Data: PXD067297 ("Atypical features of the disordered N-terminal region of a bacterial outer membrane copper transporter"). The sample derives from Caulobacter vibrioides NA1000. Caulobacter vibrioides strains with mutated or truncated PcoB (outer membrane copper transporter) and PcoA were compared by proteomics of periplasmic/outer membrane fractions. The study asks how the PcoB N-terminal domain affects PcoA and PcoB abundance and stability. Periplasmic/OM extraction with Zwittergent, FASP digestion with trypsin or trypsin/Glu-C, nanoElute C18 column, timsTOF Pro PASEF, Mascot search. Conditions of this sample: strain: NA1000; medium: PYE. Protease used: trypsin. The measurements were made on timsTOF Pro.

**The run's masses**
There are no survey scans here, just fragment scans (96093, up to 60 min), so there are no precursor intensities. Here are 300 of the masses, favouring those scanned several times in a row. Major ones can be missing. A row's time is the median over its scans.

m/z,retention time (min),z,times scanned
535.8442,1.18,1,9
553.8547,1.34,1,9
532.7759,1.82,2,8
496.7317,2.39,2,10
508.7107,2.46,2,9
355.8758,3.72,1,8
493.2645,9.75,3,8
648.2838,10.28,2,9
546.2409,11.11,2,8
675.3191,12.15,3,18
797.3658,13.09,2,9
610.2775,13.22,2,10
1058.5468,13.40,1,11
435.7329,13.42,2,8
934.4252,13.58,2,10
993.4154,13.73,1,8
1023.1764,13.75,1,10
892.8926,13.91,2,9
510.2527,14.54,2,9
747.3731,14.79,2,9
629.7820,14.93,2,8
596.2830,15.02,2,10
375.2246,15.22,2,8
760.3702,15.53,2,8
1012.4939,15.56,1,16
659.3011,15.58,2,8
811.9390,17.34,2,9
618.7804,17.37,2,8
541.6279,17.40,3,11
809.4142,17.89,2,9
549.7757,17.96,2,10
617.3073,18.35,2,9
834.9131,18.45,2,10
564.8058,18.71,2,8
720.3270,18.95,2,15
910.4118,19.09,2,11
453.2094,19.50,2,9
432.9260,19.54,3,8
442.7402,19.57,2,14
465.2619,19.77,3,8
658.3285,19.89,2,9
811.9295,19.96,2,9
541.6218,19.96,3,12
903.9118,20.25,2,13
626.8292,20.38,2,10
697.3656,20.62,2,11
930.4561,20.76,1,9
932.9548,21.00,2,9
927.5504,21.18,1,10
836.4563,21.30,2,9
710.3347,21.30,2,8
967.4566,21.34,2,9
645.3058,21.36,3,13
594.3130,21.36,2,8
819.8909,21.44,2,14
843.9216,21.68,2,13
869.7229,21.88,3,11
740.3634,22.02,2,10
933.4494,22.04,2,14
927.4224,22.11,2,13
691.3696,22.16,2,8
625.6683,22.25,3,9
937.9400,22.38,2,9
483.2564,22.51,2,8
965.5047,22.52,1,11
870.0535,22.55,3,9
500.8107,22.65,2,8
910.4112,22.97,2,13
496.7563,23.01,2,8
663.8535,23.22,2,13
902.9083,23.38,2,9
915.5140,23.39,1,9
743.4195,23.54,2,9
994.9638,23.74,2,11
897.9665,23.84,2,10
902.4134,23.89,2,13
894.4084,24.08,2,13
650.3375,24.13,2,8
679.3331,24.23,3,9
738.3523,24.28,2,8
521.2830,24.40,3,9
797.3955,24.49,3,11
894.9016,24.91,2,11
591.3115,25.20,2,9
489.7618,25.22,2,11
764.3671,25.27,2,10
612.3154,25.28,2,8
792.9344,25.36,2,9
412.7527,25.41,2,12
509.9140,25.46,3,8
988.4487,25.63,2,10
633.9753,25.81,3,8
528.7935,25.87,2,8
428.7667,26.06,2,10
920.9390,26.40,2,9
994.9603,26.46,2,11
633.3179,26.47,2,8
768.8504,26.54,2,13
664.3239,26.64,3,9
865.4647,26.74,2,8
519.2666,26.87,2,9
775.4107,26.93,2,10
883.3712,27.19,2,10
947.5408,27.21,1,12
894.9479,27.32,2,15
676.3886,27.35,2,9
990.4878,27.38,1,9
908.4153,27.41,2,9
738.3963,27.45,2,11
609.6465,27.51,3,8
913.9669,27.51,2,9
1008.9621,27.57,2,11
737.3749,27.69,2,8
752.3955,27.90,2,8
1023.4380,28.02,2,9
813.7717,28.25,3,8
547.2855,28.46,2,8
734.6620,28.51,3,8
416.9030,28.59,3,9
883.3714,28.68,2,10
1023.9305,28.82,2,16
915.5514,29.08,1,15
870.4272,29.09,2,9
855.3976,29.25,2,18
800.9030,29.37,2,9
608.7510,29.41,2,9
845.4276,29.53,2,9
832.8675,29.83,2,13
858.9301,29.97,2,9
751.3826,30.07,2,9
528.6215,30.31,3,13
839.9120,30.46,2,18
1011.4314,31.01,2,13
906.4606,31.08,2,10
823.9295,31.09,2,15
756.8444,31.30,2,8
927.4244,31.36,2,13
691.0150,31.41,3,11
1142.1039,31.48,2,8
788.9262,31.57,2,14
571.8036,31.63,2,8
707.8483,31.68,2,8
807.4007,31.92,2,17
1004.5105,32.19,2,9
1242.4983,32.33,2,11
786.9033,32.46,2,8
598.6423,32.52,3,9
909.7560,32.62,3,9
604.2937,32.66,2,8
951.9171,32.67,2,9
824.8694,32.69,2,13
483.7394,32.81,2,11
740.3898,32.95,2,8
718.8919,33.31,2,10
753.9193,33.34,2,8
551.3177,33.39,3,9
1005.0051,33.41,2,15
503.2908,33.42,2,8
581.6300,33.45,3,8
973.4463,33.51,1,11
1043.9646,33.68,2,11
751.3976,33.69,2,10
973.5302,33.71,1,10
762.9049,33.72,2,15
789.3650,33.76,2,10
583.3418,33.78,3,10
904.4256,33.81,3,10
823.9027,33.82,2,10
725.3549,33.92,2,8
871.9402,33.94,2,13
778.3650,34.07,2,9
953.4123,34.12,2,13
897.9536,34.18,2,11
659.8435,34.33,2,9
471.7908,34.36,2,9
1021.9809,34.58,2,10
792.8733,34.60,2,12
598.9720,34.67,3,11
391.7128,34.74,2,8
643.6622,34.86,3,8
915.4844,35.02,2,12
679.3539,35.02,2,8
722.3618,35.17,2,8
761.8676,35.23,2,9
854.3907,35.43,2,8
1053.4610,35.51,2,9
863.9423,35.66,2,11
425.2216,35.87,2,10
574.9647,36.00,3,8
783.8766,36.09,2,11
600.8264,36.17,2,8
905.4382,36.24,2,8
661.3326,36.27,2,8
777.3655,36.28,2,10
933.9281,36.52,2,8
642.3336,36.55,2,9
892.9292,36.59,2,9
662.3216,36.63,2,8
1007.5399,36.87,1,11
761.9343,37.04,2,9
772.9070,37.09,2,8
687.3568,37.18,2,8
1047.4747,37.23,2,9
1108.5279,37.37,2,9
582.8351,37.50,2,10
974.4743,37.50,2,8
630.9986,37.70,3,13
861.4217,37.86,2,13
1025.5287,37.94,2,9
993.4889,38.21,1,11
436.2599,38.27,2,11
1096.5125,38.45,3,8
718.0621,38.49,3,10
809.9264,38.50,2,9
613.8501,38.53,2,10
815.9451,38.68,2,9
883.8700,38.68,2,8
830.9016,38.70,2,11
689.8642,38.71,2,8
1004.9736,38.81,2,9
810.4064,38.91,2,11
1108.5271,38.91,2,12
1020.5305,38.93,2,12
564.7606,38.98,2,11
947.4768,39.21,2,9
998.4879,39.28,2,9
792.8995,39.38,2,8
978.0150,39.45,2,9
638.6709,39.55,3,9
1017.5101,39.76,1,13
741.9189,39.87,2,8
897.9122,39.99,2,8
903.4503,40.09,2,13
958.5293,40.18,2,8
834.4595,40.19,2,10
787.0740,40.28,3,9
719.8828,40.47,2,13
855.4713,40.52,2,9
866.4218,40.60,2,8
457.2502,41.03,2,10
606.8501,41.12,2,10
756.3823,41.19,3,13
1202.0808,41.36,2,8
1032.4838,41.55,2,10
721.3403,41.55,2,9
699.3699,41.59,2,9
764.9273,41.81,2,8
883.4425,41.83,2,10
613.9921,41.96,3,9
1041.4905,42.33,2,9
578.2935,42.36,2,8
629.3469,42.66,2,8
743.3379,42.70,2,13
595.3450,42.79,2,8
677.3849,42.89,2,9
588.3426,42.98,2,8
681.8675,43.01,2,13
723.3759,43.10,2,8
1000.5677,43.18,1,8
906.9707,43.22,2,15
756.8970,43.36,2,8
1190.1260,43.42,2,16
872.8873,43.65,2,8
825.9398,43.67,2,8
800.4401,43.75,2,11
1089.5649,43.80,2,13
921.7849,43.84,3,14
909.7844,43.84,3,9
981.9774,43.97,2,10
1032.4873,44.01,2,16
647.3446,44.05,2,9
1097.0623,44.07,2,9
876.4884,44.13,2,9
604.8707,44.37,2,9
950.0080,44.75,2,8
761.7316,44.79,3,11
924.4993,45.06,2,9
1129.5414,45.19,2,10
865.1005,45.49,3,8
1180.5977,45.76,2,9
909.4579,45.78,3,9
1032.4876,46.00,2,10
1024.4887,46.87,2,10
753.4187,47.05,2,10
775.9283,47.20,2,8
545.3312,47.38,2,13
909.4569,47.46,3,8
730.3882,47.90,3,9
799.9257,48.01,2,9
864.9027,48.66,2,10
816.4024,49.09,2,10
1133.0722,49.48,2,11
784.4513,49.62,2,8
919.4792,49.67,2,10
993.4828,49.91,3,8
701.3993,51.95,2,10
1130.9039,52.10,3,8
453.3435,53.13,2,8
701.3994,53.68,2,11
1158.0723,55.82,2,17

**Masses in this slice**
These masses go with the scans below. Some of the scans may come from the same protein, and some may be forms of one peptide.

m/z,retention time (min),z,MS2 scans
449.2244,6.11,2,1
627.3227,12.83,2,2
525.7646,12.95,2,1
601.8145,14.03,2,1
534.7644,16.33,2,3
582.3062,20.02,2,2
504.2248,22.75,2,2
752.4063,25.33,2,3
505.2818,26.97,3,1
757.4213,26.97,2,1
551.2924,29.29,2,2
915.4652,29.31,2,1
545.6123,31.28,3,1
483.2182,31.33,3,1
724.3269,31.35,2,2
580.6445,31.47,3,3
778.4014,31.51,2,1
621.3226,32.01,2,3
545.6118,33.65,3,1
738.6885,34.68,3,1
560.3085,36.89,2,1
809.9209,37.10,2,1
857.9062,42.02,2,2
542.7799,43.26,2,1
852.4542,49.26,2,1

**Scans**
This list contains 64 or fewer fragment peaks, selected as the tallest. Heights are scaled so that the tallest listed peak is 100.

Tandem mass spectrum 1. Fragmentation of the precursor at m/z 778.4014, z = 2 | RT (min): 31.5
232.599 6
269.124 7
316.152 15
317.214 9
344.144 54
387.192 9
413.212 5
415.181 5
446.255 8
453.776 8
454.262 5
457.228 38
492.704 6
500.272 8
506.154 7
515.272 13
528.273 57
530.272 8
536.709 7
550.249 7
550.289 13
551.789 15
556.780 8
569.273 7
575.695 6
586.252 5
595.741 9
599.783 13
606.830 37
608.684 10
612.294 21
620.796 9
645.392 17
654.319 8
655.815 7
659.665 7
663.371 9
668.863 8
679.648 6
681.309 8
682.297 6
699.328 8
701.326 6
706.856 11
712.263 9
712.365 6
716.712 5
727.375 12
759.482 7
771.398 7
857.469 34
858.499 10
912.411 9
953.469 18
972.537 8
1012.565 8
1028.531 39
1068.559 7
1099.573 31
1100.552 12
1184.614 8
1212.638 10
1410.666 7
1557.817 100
Call: DDLIAGNPDKAEAVK - confident, 99%
Source protein: Aspartyl/glutamyl-tRNA(Asn/Gln) amidotransferase subunit B (gatB, Q9A5L1)
Fragment ions:
528.273 → b5
344.144 → b3
1028.531 → y10
457.228 → b4
606.830 → y12(2+)
857.469 → y8
1099.573 → y11
612.294 → int PDKAEA
645.392 → y6
316.152 → a3
550.289 → y11(2+)
1212.638 → y12
317.214 → y3
663.371 → y13(2+)
446.255 → y4
681.309 → b7-H2O
699.328 → b7
500.272 → y5-NH3
269.124 → int GNP
655.815 → b13(2+)
682.297 → b7-NH3
712.365 → y14-NH3(2+)

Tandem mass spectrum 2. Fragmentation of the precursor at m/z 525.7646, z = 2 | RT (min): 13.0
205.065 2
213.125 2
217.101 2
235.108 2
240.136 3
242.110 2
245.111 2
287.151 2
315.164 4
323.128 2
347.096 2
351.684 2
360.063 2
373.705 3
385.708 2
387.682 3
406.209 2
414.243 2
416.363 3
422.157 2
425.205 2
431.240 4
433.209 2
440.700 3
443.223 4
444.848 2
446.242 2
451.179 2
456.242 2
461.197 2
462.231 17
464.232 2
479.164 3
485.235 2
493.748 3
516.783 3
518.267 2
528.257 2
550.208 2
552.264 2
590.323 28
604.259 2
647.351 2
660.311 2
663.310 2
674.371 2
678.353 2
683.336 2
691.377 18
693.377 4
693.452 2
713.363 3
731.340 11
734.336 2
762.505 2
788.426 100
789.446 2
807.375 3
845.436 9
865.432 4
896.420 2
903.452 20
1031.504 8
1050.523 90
Call: FDPTKGETR - confident, 99%
Source protein: Aspartyl/glutamyl-tRNA(Asn/Gln) amidotransferase subunit B (gatB, Q9A5L1)
Fragment ions:
788.426 → y7
1050.523 → parent
590.323 → y5
903.452 → y8
691.377 → y6
462.231 → y4
443.223 → y8-H2O(2+)
315.164 → int KGE
461.197 → b4
385.708 → y7-H2O(2+)
433.209 → a4
287.151 → y5-NH3(2+)
235.108 → a2

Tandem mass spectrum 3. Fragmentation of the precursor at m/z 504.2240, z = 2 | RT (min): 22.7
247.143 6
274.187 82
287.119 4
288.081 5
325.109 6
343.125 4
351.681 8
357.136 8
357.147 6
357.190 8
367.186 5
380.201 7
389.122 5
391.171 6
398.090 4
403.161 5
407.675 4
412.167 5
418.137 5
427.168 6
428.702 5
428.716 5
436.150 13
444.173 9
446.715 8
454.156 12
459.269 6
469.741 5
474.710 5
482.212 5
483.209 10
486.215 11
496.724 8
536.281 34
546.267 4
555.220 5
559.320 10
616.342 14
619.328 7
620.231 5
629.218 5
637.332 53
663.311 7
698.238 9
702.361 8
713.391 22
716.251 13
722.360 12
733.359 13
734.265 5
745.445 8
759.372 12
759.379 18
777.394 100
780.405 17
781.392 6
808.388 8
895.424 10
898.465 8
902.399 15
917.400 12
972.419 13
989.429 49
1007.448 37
Call: DDGT[Dehydrated]TFDVR - fairly confident, 85%; other - doubtful, 15%
Source protein: Aspartyl/glutamyl-tRNA(Asn/Gln) amidotransferase subunit B (gatB, Q9A5L1)
Fragment ions:
777.394 → y7
274.187 → y2
637.332 → y5
1007.448 → parent
536.281 → y4
759.379 → y7-H2O
716.251 → b7-H2O
454.156 → b5-H2O
702.361 → y6-H2O
351.681 → y6-H2O(2+)
446.715 → y8(2+)
619.328 → y5-H2O
734.265 → b7
288.081 → b3

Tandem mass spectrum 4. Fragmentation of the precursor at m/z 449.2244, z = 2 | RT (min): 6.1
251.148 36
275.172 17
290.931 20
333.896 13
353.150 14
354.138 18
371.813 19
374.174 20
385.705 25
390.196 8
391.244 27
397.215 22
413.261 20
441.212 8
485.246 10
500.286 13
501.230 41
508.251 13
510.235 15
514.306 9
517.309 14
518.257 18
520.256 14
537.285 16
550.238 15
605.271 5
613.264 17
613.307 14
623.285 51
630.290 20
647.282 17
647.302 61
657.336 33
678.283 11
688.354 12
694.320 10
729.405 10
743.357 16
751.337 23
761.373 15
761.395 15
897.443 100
Call: HLEQDAGK - confident, 99%
Source protein: Aspartyl/glutamyl-tRNA(Asn/Gln) amidotransferase subunit B (gatB, Q9A5L1)
Fragment ions:
897.443 → parent
647.302 → y6
623.285 → b5
501.230 → y5-NH3
251.148 → b2
751.337 → b7
518.257 → y5
275.172 → y3
743.357 → y7-NH3
508.251 → b4
694.320 → b6
390.196 → y4
605.271 → b5-H2O

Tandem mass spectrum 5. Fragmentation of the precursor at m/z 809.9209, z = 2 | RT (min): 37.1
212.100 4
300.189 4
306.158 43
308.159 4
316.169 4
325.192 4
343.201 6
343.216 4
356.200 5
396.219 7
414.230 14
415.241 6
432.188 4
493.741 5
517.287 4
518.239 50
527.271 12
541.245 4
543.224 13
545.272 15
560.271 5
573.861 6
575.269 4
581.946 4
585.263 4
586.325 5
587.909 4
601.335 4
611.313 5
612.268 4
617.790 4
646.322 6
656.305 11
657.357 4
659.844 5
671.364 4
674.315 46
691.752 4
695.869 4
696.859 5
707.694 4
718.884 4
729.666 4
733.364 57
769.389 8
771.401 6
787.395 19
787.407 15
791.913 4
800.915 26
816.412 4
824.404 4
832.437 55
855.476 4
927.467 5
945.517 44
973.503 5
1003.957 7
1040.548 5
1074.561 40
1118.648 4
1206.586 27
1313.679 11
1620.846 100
Call: AGTALMEIVSKPDMR - confident, 99%
Source protein: Aspartyl/glutamyl-tRNA(Asn/Gln) amidotransferase subunit B (gatB, Q9A5L1)
Fragment ions:
733.364 → y6
832.437 → y7
518.239 → y4
674.315 → b7
945.517 → y8
306.158 → y2
1074.561 → y9
800.915 → parent-H2O(2+)
545.272 → b6
787.407 → b8
414.230 → b5
527.271 → b6-H2O
1313.679 → b13
656.305 → b7-H2O
769.389 → b8-H2O
396.219 → b5-H2O
646.322 → y5
659.844 → y11(2+)
973.503 → b10
300.189 → int IVS
212.100 → b3-H2O
316.169 → int ALM

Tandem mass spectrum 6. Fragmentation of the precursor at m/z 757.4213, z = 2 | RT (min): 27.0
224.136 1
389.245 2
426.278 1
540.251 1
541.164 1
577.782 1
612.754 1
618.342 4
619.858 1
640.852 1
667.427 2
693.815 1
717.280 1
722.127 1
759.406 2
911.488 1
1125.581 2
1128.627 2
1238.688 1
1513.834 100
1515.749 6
Call: RGLVQINDTGAIEK - fairly confident, 90%
Source protein: Aspartyl/glutamyl-tRNA(Asn/Gln) amidotransferase subunit B (gatB, Q9A5L1)
Fragment ions:
1513.834 → parent
618.342 → y6
667.427 → b6
389.245 → y3
1125.581 → b11
619.858 → b12(2+)
1238.688 → b12
426.278 → b4

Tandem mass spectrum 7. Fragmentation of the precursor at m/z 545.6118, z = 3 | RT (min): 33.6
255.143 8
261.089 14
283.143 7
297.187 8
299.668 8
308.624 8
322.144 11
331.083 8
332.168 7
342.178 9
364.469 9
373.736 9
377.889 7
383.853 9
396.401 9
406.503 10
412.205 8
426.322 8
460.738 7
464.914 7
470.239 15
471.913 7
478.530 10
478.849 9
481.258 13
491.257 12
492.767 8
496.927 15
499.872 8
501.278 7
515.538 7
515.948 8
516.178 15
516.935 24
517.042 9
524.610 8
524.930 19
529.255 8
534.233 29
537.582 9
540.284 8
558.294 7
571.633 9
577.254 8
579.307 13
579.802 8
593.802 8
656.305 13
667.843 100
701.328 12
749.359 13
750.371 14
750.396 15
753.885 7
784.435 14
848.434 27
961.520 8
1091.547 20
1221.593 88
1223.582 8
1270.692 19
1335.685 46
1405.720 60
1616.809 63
Relative to scan 5, this peptide measures about 15.99 Da heavier. Moved by the same mass, divided by the ion's charge: scan 5's y4 to 534.233, y6 to 749.359, y7 to 848.434, y8 to 961.520, y11(2+) to 667.843.
Call: AGTALMEIVSKPDM[Oxidation]R - confident, 99%
Source protein: Aspartyl/glutamyl-tRNA(Asn/Gln) amidotransferase subunit B (gatB, Q9A5L1)
Fragment ions:
667.843 → y11(2+)
1221.593 → y10
1405.720 → y12
534.233 → y4
848.434 → y7
784.435 → y7-CH4SO
749.359 → y6
656.305 → b7-H2O
481.258 → y8(2+)
961.520 → y8
283.143 → b4-H2O
753.885 → y13(2+)

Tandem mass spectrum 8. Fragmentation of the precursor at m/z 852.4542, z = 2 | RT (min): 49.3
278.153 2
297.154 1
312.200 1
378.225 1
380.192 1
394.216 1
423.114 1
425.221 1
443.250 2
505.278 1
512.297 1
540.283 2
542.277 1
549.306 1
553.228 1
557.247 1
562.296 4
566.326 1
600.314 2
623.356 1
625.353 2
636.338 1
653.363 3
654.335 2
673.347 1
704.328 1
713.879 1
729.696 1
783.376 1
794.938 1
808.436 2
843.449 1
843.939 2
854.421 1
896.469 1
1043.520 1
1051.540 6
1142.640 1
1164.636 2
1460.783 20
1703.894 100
Call: DKPQALGWFVGQVMK - confident, 99%
Source protein: Aspartyl/glutamyl-tRNA(Asn/Gln) amidotransferase subunit B (gatB, Q9A5L1)
Fragment ions:
1703.894 → parent
1460.783 → y13
1051.540 → y9
562.296 → y5
653.363 → b6
808.436 → y7
278.153 → y2
843.939 → parent-NH3(2+)
600.314 → b11(2+)
540.283 → b5
1164.636 → y10
636.338 → b6-NH3
794.938 → y14(2+)
297.154 → int PQA
896.469 → b8
505.278 → y4
843.449 → parent-H2O(2+)
1043.520 → b9
713.879 → b13(2+)

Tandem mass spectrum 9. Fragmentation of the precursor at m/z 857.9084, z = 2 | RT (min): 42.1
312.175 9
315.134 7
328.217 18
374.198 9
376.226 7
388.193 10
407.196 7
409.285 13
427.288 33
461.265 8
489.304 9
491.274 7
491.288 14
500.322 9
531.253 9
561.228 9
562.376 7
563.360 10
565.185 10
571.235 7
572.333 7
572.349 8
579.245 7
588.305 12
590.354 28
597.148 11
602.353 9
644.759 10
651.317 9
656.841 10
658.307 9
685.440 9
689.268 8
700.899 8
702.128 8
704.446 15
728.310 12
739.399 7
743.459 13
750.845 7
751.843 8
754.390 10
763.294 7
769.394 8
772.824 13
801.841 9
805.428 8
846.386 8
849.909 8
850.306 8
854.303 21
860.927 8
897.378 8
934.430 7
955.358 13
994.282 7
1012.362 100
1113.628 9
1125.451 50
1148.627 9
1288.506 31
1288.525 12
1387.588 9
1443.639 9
Call: TILVYLGTC[Carbamidomethyl]DGDMEK - confident, 99%
Source protein: Aspartyl/glutamyl-tRNA(Asn/Gln) amidotransferase subunit B (gatB, Q9A5L1)
Fragment ions:
1012.362 → y9
1125.451 → y10
427.288 → b4
590.354 → b5
854.303 → y7
328.217 → b3
409.285 → b4-H2O
955.358 → y8
1288.525 → y11
644.759 → y11(2+)
489.304 → int ILVY
561.228 → y5-H2O
1387.588 → y12
685.440 → b6-H2O
572.349 → b5-H2O
750.845 → y13(2+)
376.226 → int LVY
407.196 → y3
579.245 → y5

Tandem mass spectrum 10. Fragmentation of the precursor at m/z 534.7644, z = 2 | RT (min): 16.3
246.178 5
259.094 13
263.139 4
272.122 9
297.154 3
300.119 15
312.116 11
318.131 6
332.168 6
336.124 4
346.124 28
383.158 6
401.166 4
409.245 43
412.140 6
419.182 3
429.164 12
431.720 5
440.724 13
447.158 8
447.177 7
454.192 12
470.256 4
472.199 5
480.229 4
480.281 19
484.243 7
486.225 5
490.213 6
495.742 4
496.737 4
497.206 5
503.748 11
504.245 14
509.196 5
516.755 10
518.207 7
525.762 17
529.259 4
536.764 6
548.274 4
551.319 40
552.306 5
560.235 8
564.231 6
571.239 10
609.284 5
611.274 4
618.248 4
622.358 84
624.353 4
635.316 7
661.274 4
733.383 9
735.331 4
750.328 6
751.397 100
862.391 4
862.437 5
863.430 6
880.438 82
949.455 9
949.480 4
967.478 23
Call: TSEEAAAYVK - confident, 99%
Source protein: Aspartyl/glutamyl-tRNA(Asn/Gln) amidotransferase subunit B (gatB, Q9A5L1)
Fragment ions:
751.397 → y7
622.358 → y6
880.438 → y8
409.245 → y3
551.319 → y5
346.124 → int SEE
967.478 → y9
480.281 → y4
525.762 → parent-H2O(2+)
300.119 → b3-H2O
259.094 → int EE
440.724 → y8(2+)
429.164 → b4-H2O
571.239 → b6-H2O
272.122 → int EAA
733.383 → y7-H2O
949.455 → y9-H2O
518.207 → b5
484.243 → y9(2+)
447.177 → b4
318.131 → b3
863.430 → y8-NH3
490.213 → a5
431.720 → y8-H2O(2+)
246.178 → y2
862.437 → y8-H2O
263.139 → int YV
401.166 → int EEAA

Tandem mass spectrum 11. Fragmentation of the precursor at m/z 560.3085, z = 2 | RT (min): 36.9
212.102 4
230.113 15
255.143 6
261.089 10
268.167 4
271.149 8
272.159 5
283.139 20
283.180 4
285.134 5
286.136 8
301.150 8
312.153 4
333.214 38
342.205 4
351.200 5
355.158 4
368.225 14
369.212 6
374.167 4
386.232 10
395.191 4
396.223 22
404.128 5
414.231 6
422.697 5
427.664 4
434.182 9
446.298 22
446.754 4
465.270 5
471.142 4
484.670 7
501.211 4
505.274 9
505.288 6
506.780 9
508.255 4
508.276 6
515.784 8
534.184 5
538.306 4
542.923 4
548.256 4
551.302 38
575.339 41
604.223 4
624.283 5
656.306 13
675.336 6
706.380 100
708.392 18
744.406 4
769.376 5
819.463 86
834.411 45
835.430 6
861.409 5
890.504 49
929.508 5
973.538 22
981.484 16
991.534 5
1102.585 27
Relative to scan 5, the neutral mass is about 499.22 Da lighter. Shared peaks include that scan's b5. Shifted by that mass: that scan's y7 to 333.214 (y3 here), y8 to 446.298 (y4 here), y9 to 575.339 (y5 here).
Call: AGTALMEIVSK - confident, 99%
Source protein: Aspartyl/glutamyl-tRNA(Asn/Gln) amidotransferase subunit B (gatB, Q9A5L1)
Fragment ions:
706.380 → y6
819.463 → y7
890.504 → y8
575.339 → y5
551.302 → parent-H2O(2+)
333.214 → y3
446.298 → y4
973.538 → y9-H2O
396.223 → b5-H2O
283.139 → b4-H2O
230.113 → b3
656.306 → b7-H2O
261.089 → int ME
515.784 → y10-H2O(2+)
301.150 → b4
414.231 → b5
991.534 → y9
212.102 → b3-H2O
342.205 → int EIV

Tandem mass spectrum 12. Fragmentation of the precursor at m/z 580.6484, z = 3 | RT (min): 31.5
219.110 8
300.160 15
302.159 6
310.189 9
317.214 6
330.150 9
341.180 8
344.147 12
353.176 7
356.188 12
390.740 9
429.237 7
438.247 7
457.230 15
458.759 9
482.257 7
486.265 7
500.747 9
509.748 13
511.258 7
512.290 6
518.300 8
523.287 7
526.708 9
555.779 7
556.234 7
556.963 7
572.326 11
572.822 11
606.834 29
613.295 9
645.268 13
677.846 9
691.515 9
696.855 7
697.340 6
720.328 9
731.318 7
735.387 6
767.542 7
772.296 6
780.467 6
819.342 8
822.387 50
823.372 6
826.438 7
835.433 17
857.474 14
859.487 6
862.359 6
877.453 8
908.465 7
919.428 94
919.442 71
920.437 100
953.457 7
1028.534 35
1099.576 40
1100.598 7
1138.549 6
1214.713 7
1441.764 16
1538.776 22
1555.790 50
Compared with scan 1, the neutral mass is about 184.14 Da heavier. Recurring here: scan 1's y3, y8, y10, y11 and y12(2+).
Call: AIDDLIAGNPDKAEAVK - fairly confident, 90%
Source protein: Aspartyl/glutamyl-tRNA(Asn/Gln) amidotransferase subunit B (gatB, Q9A5L1)
Fragment ions:
1555.790 → y15
1099.576 → y11
1028.534 → y10
606.834 → y12(2+)
1538.776 → y15-NH3
457.230 → int IDDL
300.160 → b3
857.474 → y8
344.147 → int IDD
341.180 → int PDK
826.438 → y16-NH3(2+)
556.963 → y16(3+)
429.237 → y8(2+)
486.265 → y9(2+)
317.214 → y3

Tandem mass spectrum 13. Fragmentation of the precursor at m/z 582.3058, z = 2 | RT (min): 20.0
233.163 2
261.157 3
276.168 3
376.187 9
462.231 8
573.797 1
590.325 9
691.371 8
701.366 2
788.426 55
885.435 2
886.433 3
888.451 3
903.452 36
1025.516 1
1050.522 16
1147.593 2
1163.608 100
Compared with scan 2, this peptide measures about 113.08 Da heavier. Shared peaks include scan 2's y4, y5, y6, y7 and y8.
Call: LFDPTKGETR - confident, 99%
Source protein: Aspartyl/glutamyl-tRNA(Asn/Gln) amidotransferase subunit B (gatB, Q9A5L1)
Fragment ions:
1163.608 → parent
788.426 → y7
903.452 → y8
1050.522 → y9
590.325 → y5
376.187 → b3
691.371 → y6
462.231 → y4
276.168 → y2
886.433 → y8-NH3
261.157 → b2
888.451 → b8
885.435 → y8-H2O
233.163 → a2
573.797 → parent-NH3(2+)

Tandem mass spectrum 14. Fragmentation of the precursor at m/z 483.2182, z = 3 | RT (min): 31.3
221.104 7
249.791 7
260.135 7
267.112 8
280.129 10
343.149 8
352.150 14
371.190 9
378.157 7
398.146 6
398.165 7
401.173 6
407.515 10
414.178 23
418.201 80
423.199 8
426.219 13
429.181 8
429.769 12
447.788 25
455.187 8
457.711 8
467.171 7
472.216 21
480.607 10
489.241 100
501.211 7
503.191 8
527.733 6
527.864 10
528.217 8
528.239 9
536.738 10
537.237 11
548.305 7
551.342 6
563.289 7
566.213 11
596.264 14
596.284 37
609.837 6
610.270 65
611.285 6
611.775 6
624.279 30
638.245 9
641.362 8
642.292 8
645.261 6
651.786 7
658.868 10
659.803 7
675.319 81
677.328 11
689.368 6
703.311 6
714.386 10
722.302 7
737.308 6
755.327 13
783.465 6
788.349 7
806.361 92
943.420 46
Call: EVFEHMWAGEGR - confident, 99%
Source protein: Aspartyl/glutamyl-tRNA(Asn/Gln) amidotransferase subunit B (gatB, Q9A5L1)
Fragment ions:
489.241 → y5
806.361 → y7
675.319 → y6
418.201 → y4
610.270 → y10(2+)
943.420 → y8
624.279 → b5-H2O
414.178 → int FEH
472.216 → y8(2+)
755.327 → b6-H2O
537.237 → y9(2+) M+1
536.738 → y9(2+)
455.187 → int HMW
642.292 → b5
528.217 → y9-NH3(2+)
378.157 → b6-H2O(2+)
788.349 → y7-H2O
659.803 → y11(2+)
527.733 → y9-H2O(2+)
398.146 → int EHM
401.173 → y4-NH3

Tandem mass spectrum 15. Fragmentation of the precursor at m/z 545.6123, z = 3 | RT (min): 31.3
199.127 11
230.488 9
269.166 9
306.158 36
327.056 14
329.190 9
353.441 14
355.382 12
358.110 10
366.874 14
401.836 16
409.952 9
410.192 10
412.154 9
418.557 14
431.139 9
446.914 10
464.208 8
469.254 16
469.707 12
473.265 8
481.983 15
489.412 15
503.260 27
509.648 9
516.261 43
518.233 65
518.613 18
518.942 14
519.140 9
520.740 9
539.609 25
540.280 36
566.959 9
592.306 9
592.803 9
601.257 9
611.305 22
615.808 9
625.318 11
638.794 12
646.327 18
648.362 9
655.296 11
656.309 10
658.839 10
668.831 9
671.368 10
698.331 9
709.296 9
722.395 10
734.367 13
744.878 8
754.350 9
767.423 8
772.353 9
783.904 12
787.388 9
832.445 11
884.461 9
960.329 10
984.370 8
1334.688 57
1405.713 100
Compared with scan 5, this peptide measures about 15.99 Da heavier. Shared peaks include that scan's y2, y4, y5 and y7.
Call: AGTALM[Oxidation]EIVSKPDMR - confident, 99%
Source protein: Aspartyl/glutamyl-tRNA(Asn/Gln) amidotransferase subunit B (gatB, Q9A5L1)
Fragment ions:
1405.713 → y12
518.233 → y4
1334.688 → y11
306.158 → y2
539.609 → parent-H2O(3+)
611.305 → y10(2+)
646.327 → y5
832.445 → y7
658.839 → y11-H2O(2+)
884.461 → b9-H2O
473.265 → y8(2+)
744.878 → y13-H2O(2+)

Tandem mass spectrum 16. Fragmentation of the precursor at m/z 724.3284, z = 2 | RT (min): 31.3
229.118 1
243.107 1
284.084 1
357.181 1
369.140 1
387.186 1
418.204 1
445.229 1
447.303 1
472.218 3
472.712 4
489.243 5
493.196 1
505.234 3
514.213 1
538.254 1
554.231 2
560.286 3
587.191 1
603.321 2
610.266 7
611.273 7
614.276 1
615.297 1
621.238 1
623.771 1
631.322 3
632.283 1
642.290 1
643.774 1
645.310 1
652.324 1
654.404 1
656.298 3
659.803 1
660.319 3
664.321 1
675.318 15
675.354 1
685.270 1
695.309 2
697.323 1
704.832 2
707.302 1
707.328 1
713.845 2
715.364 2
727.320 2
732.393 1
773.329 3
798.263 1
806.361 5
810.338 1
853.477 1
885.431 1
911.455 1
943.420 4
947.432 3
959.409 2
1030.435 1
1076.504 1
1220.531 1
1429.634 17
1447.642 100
The same neutral mass as scan 14, in a different charge state and at about the same time. Recurring here: that scan's y4, y5, y6, y7, y8, y8(2+), y10(2+) and y11(2+).
Call: EVFEHMWAGEGR - confident, 99%
Source protein: Aspartyl/glutamyl-tRNA(Asn/Gln) amidotransferase subunit B (gatB, Q9A5L1)
Fragment ions:
1447.642 → parent
675.318 → y6
610.266 → y10(2+)
489.243 → y5
806.361 → y7
943.420 → y8
773.329 → b6
472.218 → y8(2+)
505.234 → b4
959.409 → b7
642.290 → b5
659.803 → y11(2+)
229.118 → b2
1030.435 → b8
418.204 → y4

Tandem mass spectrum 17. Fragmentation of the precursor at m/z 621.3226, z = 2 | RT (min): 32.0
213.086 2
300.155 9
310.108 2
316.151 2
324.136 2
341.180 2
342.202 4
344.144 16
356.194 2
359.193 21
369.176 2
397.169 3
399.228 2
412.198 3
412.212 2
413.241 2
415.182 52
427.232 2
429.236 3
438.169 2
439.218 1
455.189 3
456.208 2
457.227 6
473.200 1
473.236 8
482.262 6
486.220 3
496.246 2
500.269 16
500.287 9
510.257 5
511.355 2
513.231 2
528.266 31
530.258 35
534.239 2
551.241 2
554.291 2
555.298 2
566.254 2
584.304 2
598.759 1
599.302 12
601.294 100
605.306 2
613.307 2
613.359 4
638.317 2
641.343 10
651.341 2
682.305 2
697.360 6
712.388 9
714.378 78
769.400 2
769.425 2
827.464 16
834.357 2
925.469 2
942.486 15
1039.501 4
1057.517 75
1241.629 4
Against scan 12, the neutral mass is about 498.29 Da lighter. The peaks in common include that scan's b3. Shifted by that mass: scan 12's y11 to 601.294 (y6 here), y15 to 1057.517 (y10 here).
Call: AIDDLIAGNPDK - confident, 99%
Source protein: Aspartyl/glutamyl-tRNA(Asn/Gln) amidotransferase subunit B (gatB, Q9A5L1)
Fragment ions:
601.294 → y6
714.378 → y7
1057.517 → y10
415.182 → b4
530.258 → y5
528.266 → b5
359.193 → y3
827.464 → y8
500.269 → a5
344.144 → int IDD
942.486 → y9
300.155 → b3
712.388 → b7
473.236 → y4
457.227 → int IDDL
510.257 → b5-H2O
1039.501 → y10-H2O
1241.629 → parent
342.202 → int DLI
397.169 → b4-H2O
341.180 → y3-H2O
356.194 → int IAGN
213.086 → int PD
513.231 → y5-NH3
925.469 → y9-NH3
456.208 → y4-NH3
413.241 → int DLIA

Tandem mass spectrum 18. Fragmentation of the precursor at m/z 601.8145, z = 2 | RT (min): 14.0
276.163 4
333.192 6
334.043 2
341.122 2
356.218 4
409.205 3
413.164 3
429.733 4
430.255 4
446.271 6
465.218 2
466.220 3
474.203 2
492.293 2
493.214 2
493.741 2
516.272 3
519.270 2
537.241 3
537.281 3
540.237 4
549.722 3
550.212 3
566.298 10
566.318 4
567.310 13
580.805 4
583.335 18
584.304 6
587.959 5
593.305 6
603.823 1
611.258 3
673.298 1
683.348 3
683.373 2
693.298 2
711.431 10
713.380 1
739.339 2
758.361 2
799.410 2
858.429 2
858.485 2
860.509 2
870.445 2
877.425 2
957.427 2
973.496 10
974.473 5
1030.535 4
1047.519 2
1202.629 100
Call: ATGDFKHLGTR - confident, 99%
Source protein: Aspartyl/glutamyl-tRNA(Asn/Gln) amidotransferase subunit B (gatB, Q9A5L1)
Fragment ions:
1202.629 → parent
583.335 → y5
566.298 → y10(2+)
711.431 → y6
593.305 → parent-NH3(2+)
333.192 → y3
446.271 → y4
1030.535 → y9
356.218 → y6(2+)
276.163 → y2
474.203 → b5-H2O
858.485 → y7
870.445 → b8
739.339 → b7-H2O

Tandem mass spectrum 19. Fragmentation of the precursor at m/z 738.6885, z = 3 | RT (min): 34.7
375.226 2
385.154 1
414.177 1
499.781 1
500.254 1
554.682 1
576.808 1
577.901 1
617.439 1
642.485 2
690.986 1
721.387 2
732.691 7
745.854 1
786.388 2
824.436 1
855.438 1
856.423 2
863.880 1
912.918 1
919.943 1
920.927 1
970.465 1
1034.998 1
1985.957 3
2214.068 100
Call: EVFEHMWAGEGRPAEIVEK - fairly confident, 90%
Source protein: Aspartyl/glutamyl-tRNA(Asn/Gln) amidotransferase subunit B (gatB, Q9A5L1)
Fragment ions:
2214.068 → parent
732.691 → parent-H2O(3+)
1985.957 → y17
721.387 → y13(2+)
375.226 → y3
499.781 → y9(2+)
855.438 → y15(2+)
863.880 → b15(2+)
919.943 → y16(2+)

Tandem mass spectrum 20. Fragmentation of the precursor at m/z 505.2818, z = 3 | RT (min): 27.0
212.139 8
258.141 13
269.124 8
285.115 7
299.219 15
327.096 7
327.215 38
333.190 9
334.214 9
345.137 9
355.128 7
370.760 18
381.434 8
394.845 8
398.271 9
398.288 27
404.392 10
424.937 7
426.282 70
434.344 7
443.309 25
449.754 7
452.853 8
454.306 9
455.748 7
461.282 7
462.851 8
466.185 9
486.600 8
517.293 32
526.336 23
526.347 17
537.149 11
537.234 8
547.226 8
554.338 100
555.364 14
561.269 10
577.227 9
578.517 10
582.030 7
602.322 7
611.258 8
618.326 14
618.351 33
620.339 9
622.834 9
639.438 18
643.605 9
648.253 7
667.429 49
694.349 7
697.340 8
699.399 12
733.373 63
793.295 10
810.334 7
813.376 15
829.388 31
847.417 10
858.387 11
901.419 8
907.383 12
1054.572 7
The same neutral mass as scan 6, in a different charge state and at about the same time. The peaks in common include that scan's b4, b6 and y6.
Call: RGLVQINDTGAIEK - confident, 99%
Source protein: Aspartyl/glutamyl-tRNA(Asn/Gln) amidotransferase subunit B (gatB, Q9A5L1)
Fragment ions:
554.338 → b5
426.282 → b4
733.373 → y7
667.429 → b6
327.215 → b3
618.351 → y6
517.293 → y5
398.288 → a4
526.347 → a5
299.219 → a3
258.141 → y2-H2O
847.417 → y8
334.214 → b6(2+)
454.306 → int LVQI
1054.572 → b10

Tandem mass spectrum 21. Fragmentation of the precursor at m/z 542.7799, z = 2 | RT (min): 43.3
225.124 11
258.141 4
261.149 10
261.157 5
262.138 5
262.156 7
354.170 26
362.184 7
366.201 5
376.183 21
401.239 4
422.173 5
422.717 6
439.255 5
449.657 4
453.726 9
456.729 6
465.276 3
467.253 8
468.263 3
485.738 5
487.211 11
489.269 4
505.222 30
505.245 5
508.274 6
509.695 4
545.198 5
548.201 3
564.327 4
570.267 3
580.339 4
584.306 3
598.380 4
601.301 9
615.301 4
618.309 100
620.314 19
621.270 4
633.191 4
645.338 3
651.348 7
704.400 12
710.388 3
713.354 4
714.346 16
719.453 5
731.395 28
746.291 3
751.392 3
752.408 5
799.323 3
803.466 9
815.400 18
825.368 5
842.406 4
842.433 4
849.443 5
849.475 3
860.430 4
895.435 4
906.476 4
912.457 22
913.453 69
Call: [Gln->pyro-Glu]-QIEILEDGGK - confident, 99%
Source protein: Aspartyl/glutamyl-tRNA(Asn/Gln) amidotransferase subunit B (gatB, Q9A5L1)
Fragment ions:
618.309 → y6
505.222 → y5
731.395 → y7
354.170 → b3
376.183 → y4
225.124 → b2
487.211 → y5-H2O
467.253 → b4
366.201 → y7(2+)
439.255 → a4
261.157 → y3
580.339 → b5
842.433 → y8-H2O
860.430 → y8

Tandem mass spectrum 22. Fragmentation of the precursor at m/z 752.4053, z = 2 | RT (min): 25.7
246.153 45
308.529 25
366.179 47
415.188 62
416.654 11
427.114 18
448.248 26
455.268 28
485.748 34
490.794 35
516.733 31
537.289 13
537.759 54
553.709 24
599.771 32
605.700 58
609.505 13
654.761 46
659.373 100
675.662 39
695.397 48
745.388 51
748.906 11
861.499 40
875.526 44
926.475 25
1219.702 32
Call: none found

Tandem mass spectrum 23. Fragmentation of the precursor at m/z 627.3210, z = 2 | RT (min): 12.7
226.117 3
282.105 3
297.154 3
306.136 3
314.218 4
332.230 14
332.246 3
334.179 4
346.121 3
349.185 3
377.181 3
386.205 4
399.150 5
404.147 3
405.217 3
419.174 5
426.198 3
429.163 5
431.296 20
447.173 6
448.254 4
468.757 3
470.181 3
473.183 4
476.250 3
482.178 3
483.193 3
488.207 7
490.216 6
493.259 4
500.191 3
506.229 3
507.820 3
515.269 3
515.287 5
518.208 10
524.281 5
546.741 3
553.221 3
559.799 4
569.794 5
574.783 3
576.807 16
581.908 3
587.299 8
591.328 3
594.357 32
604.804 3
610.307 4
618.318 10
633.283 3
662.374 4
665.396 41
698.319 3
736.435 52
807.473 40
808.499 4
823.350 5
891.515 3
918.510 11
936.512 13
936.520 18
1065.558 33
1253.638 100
Compared with scan 10, the neutral mass is about 185.11 Da heavier. Shared peaks include scan 10's b4 and b5. Shifted by that mass: scan 10's y2 to 431.296 (y3 here), y3 to 594.357 (y4 here), y4 to 665.396 (y5 here), y5 to 736.435 (y6 here), y6 to 807.473 (y7 here).
Call: TSEEAAAYVK[Carbamidomethyl]K - leaning, 70%; other - doubtful, 30%
Source protein: Aspartyl/glutamyl-tRNA(Asn/Gln) amidotransferase subunit B (gatB, Q9A5L1), if the peptide is right
Fragment ions:
1253.638 → parent
736.435 → y6
665.396 → y5
807.473 → y7
1065.558 → y9
594.357 → y4
431.296 → y3
576.807 → y10(2+)
332.230 → y2
936.512 → y8
918.510 → y8-H2O
518.208 → b5
618.318 → parent-H2O(2+)
447.173 → b4
490.216 → a5
524.281 → y9-H2O(2+)
823.350 → b8
419.174 → a4
429.163 → b4-H2O
314.218 → y2-H2O
448.254 → int YVK[Carbamidomethyl]
468.757 → y8(2+)
377.181 → int AAAY
500.191 → b5-H2O

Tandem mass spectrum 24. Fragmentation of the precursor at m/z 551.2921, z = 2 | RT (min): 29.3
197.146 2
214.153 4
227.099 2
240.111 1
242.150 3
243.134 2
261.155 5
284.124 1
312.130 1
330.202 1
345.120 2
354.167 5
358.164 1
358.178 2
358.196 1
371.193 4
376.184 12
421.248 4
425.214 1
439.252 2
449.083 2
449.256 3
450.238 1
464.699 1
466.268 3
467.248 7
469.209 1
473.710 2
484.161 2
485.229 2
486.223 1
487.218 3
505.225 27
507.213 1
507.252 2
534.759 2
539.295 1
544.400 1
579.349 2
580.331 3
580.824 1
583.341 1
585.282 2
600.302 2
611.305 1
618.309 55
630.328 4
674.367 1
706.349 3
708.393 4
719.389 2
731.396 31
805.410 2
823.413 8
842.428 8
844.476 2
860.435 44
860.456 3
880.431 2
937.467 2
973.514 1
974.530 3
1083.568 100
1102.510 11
Relative to scan 21, the neutral mass is about 17.02 Da heavier. Shared peaks include scan 21's y3, y4, y5, y6, y7 and y8. Shifted by that mass: that scan's b2 to 242.150, b3 to 371.193.
Call: QIEILEDGGK - confident, 99%
Source protein: Aspartyl/glutamyl-tRNA(Asn/Gln) amidotransferase subunit B (gatB, Q9A5L1)
Fragment ions:
618.309 → y6
860.435 → y8
731.396 → y7
505.225 → y5
376.184 → y4
823.413 → b7-H2O
842.428 → y8-H2O
467.248 → b4-NH3
354.167 → b3-NH3
261.155 → y3
708.393 → b6-H2O
214.153 → a2
371.193 → b3
242.150 → b2
580.331 → b5-NH3
487.218 → y5-H2O
466.268 → b4-H2O
600.302 → y6-H2O
243.134 → int IE
579.349 → b5-H2O
937.467 → b9-H2O
973.514 → y9
358.164 → int LED

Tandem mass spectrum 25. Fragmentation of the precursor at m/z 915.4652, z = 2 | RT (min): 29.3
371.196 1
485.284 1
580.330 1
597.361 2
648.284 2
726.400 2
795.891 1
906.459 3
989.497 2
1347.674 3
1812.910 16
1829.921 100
Call: QIEILEDGGKVDQETR - fairly confident, 90%
Source protein: Aspartyl/glutamyl-tRNA(Asn/Gln) amidotransferase subunit B (gatB, Q9A5L1)
Fragment ions:
1829.921 → parent
906.459 → parent-H2O(2+)
989.497 → y9
726.400 → b6
597.361 → b5
648.284 → y5
580.330 → b5-NH3
371.196 → b3

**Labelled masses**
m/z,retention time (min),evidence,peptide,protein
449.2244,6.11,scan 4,HLEQDAGK,gatB
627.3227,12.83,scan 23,TSEEAAAYVK[Carbamidomethyl]K (uncertain),"gatB, if the peptide is right"
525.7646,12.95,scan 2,FDPTKGETR,gatB
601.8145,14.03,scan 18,ATGDFKHLGTR,gatB
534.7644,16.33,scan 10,TSEEAAAYVK,gatB
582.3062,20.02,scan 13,LFDPTKGETR,gatB
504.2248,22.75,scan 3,DDGT[Dehydrated]TFDVR,gatB
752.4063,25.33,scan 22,unlabelled,-
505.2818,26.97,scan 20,RGLVQINDTGAIEK,gatB
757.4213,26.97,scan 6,RGLVQINDTGAIEK,gatB
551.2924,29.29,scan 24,QIEILEDGGK,gatB
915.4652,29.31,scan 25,QIEILEDGGKVDQETR,gatB
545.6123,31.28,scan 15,AGTALM[Oxidation]EIVSKPDMR,gatB
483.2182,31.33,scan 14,EVFEHMWAGEGR,gatB
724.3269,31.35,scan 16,EVFEHMWAGEGR,gatB
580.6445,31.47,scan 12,AIDDLIAGNPDKAEAVK,gatB
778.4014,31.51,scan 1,DDLIAGNPDKAEAVK,gatB
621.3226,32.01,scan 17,AIDDLIAGNPDK,gatB
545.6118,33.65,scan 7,AGTALMEIVSKPDM[Oxidation]R,gatB
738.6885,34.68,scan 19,EVFEHMWAGEGRPAEIVEK,gatB
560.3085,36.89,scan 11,AGTALMEIVSK,gatB
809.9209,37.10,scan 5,AGTALMEIVSKPDMR,gatB
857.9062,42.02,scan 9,TILVYLGTC[Carbamidomethyl]DGDMEK,gatB
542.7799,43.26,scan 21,[Gln->pyro-Glu]-QIEILEDGGK,gatB
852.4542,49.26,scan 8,DKPQALGWFVGQVMK,gatB

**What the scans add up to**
- Scans 1, 2, 3, 4, 5, 6, 7, 8, 9, 10, 11, 12, 13, 14, 15, 16, 17, 18, 19, 20, 21, 24 and 25: 18 peptides of Aspartyl/glutamyl-tRNA(Asn/Gln) amidotransferase subunit B (gatB, Q9A5L1). These scans cover residues 122-130, 135-142, 159-183, 187-201, 223-233, 256-281 and 412-476 of its 498 residues. Scan 23 may belong here too.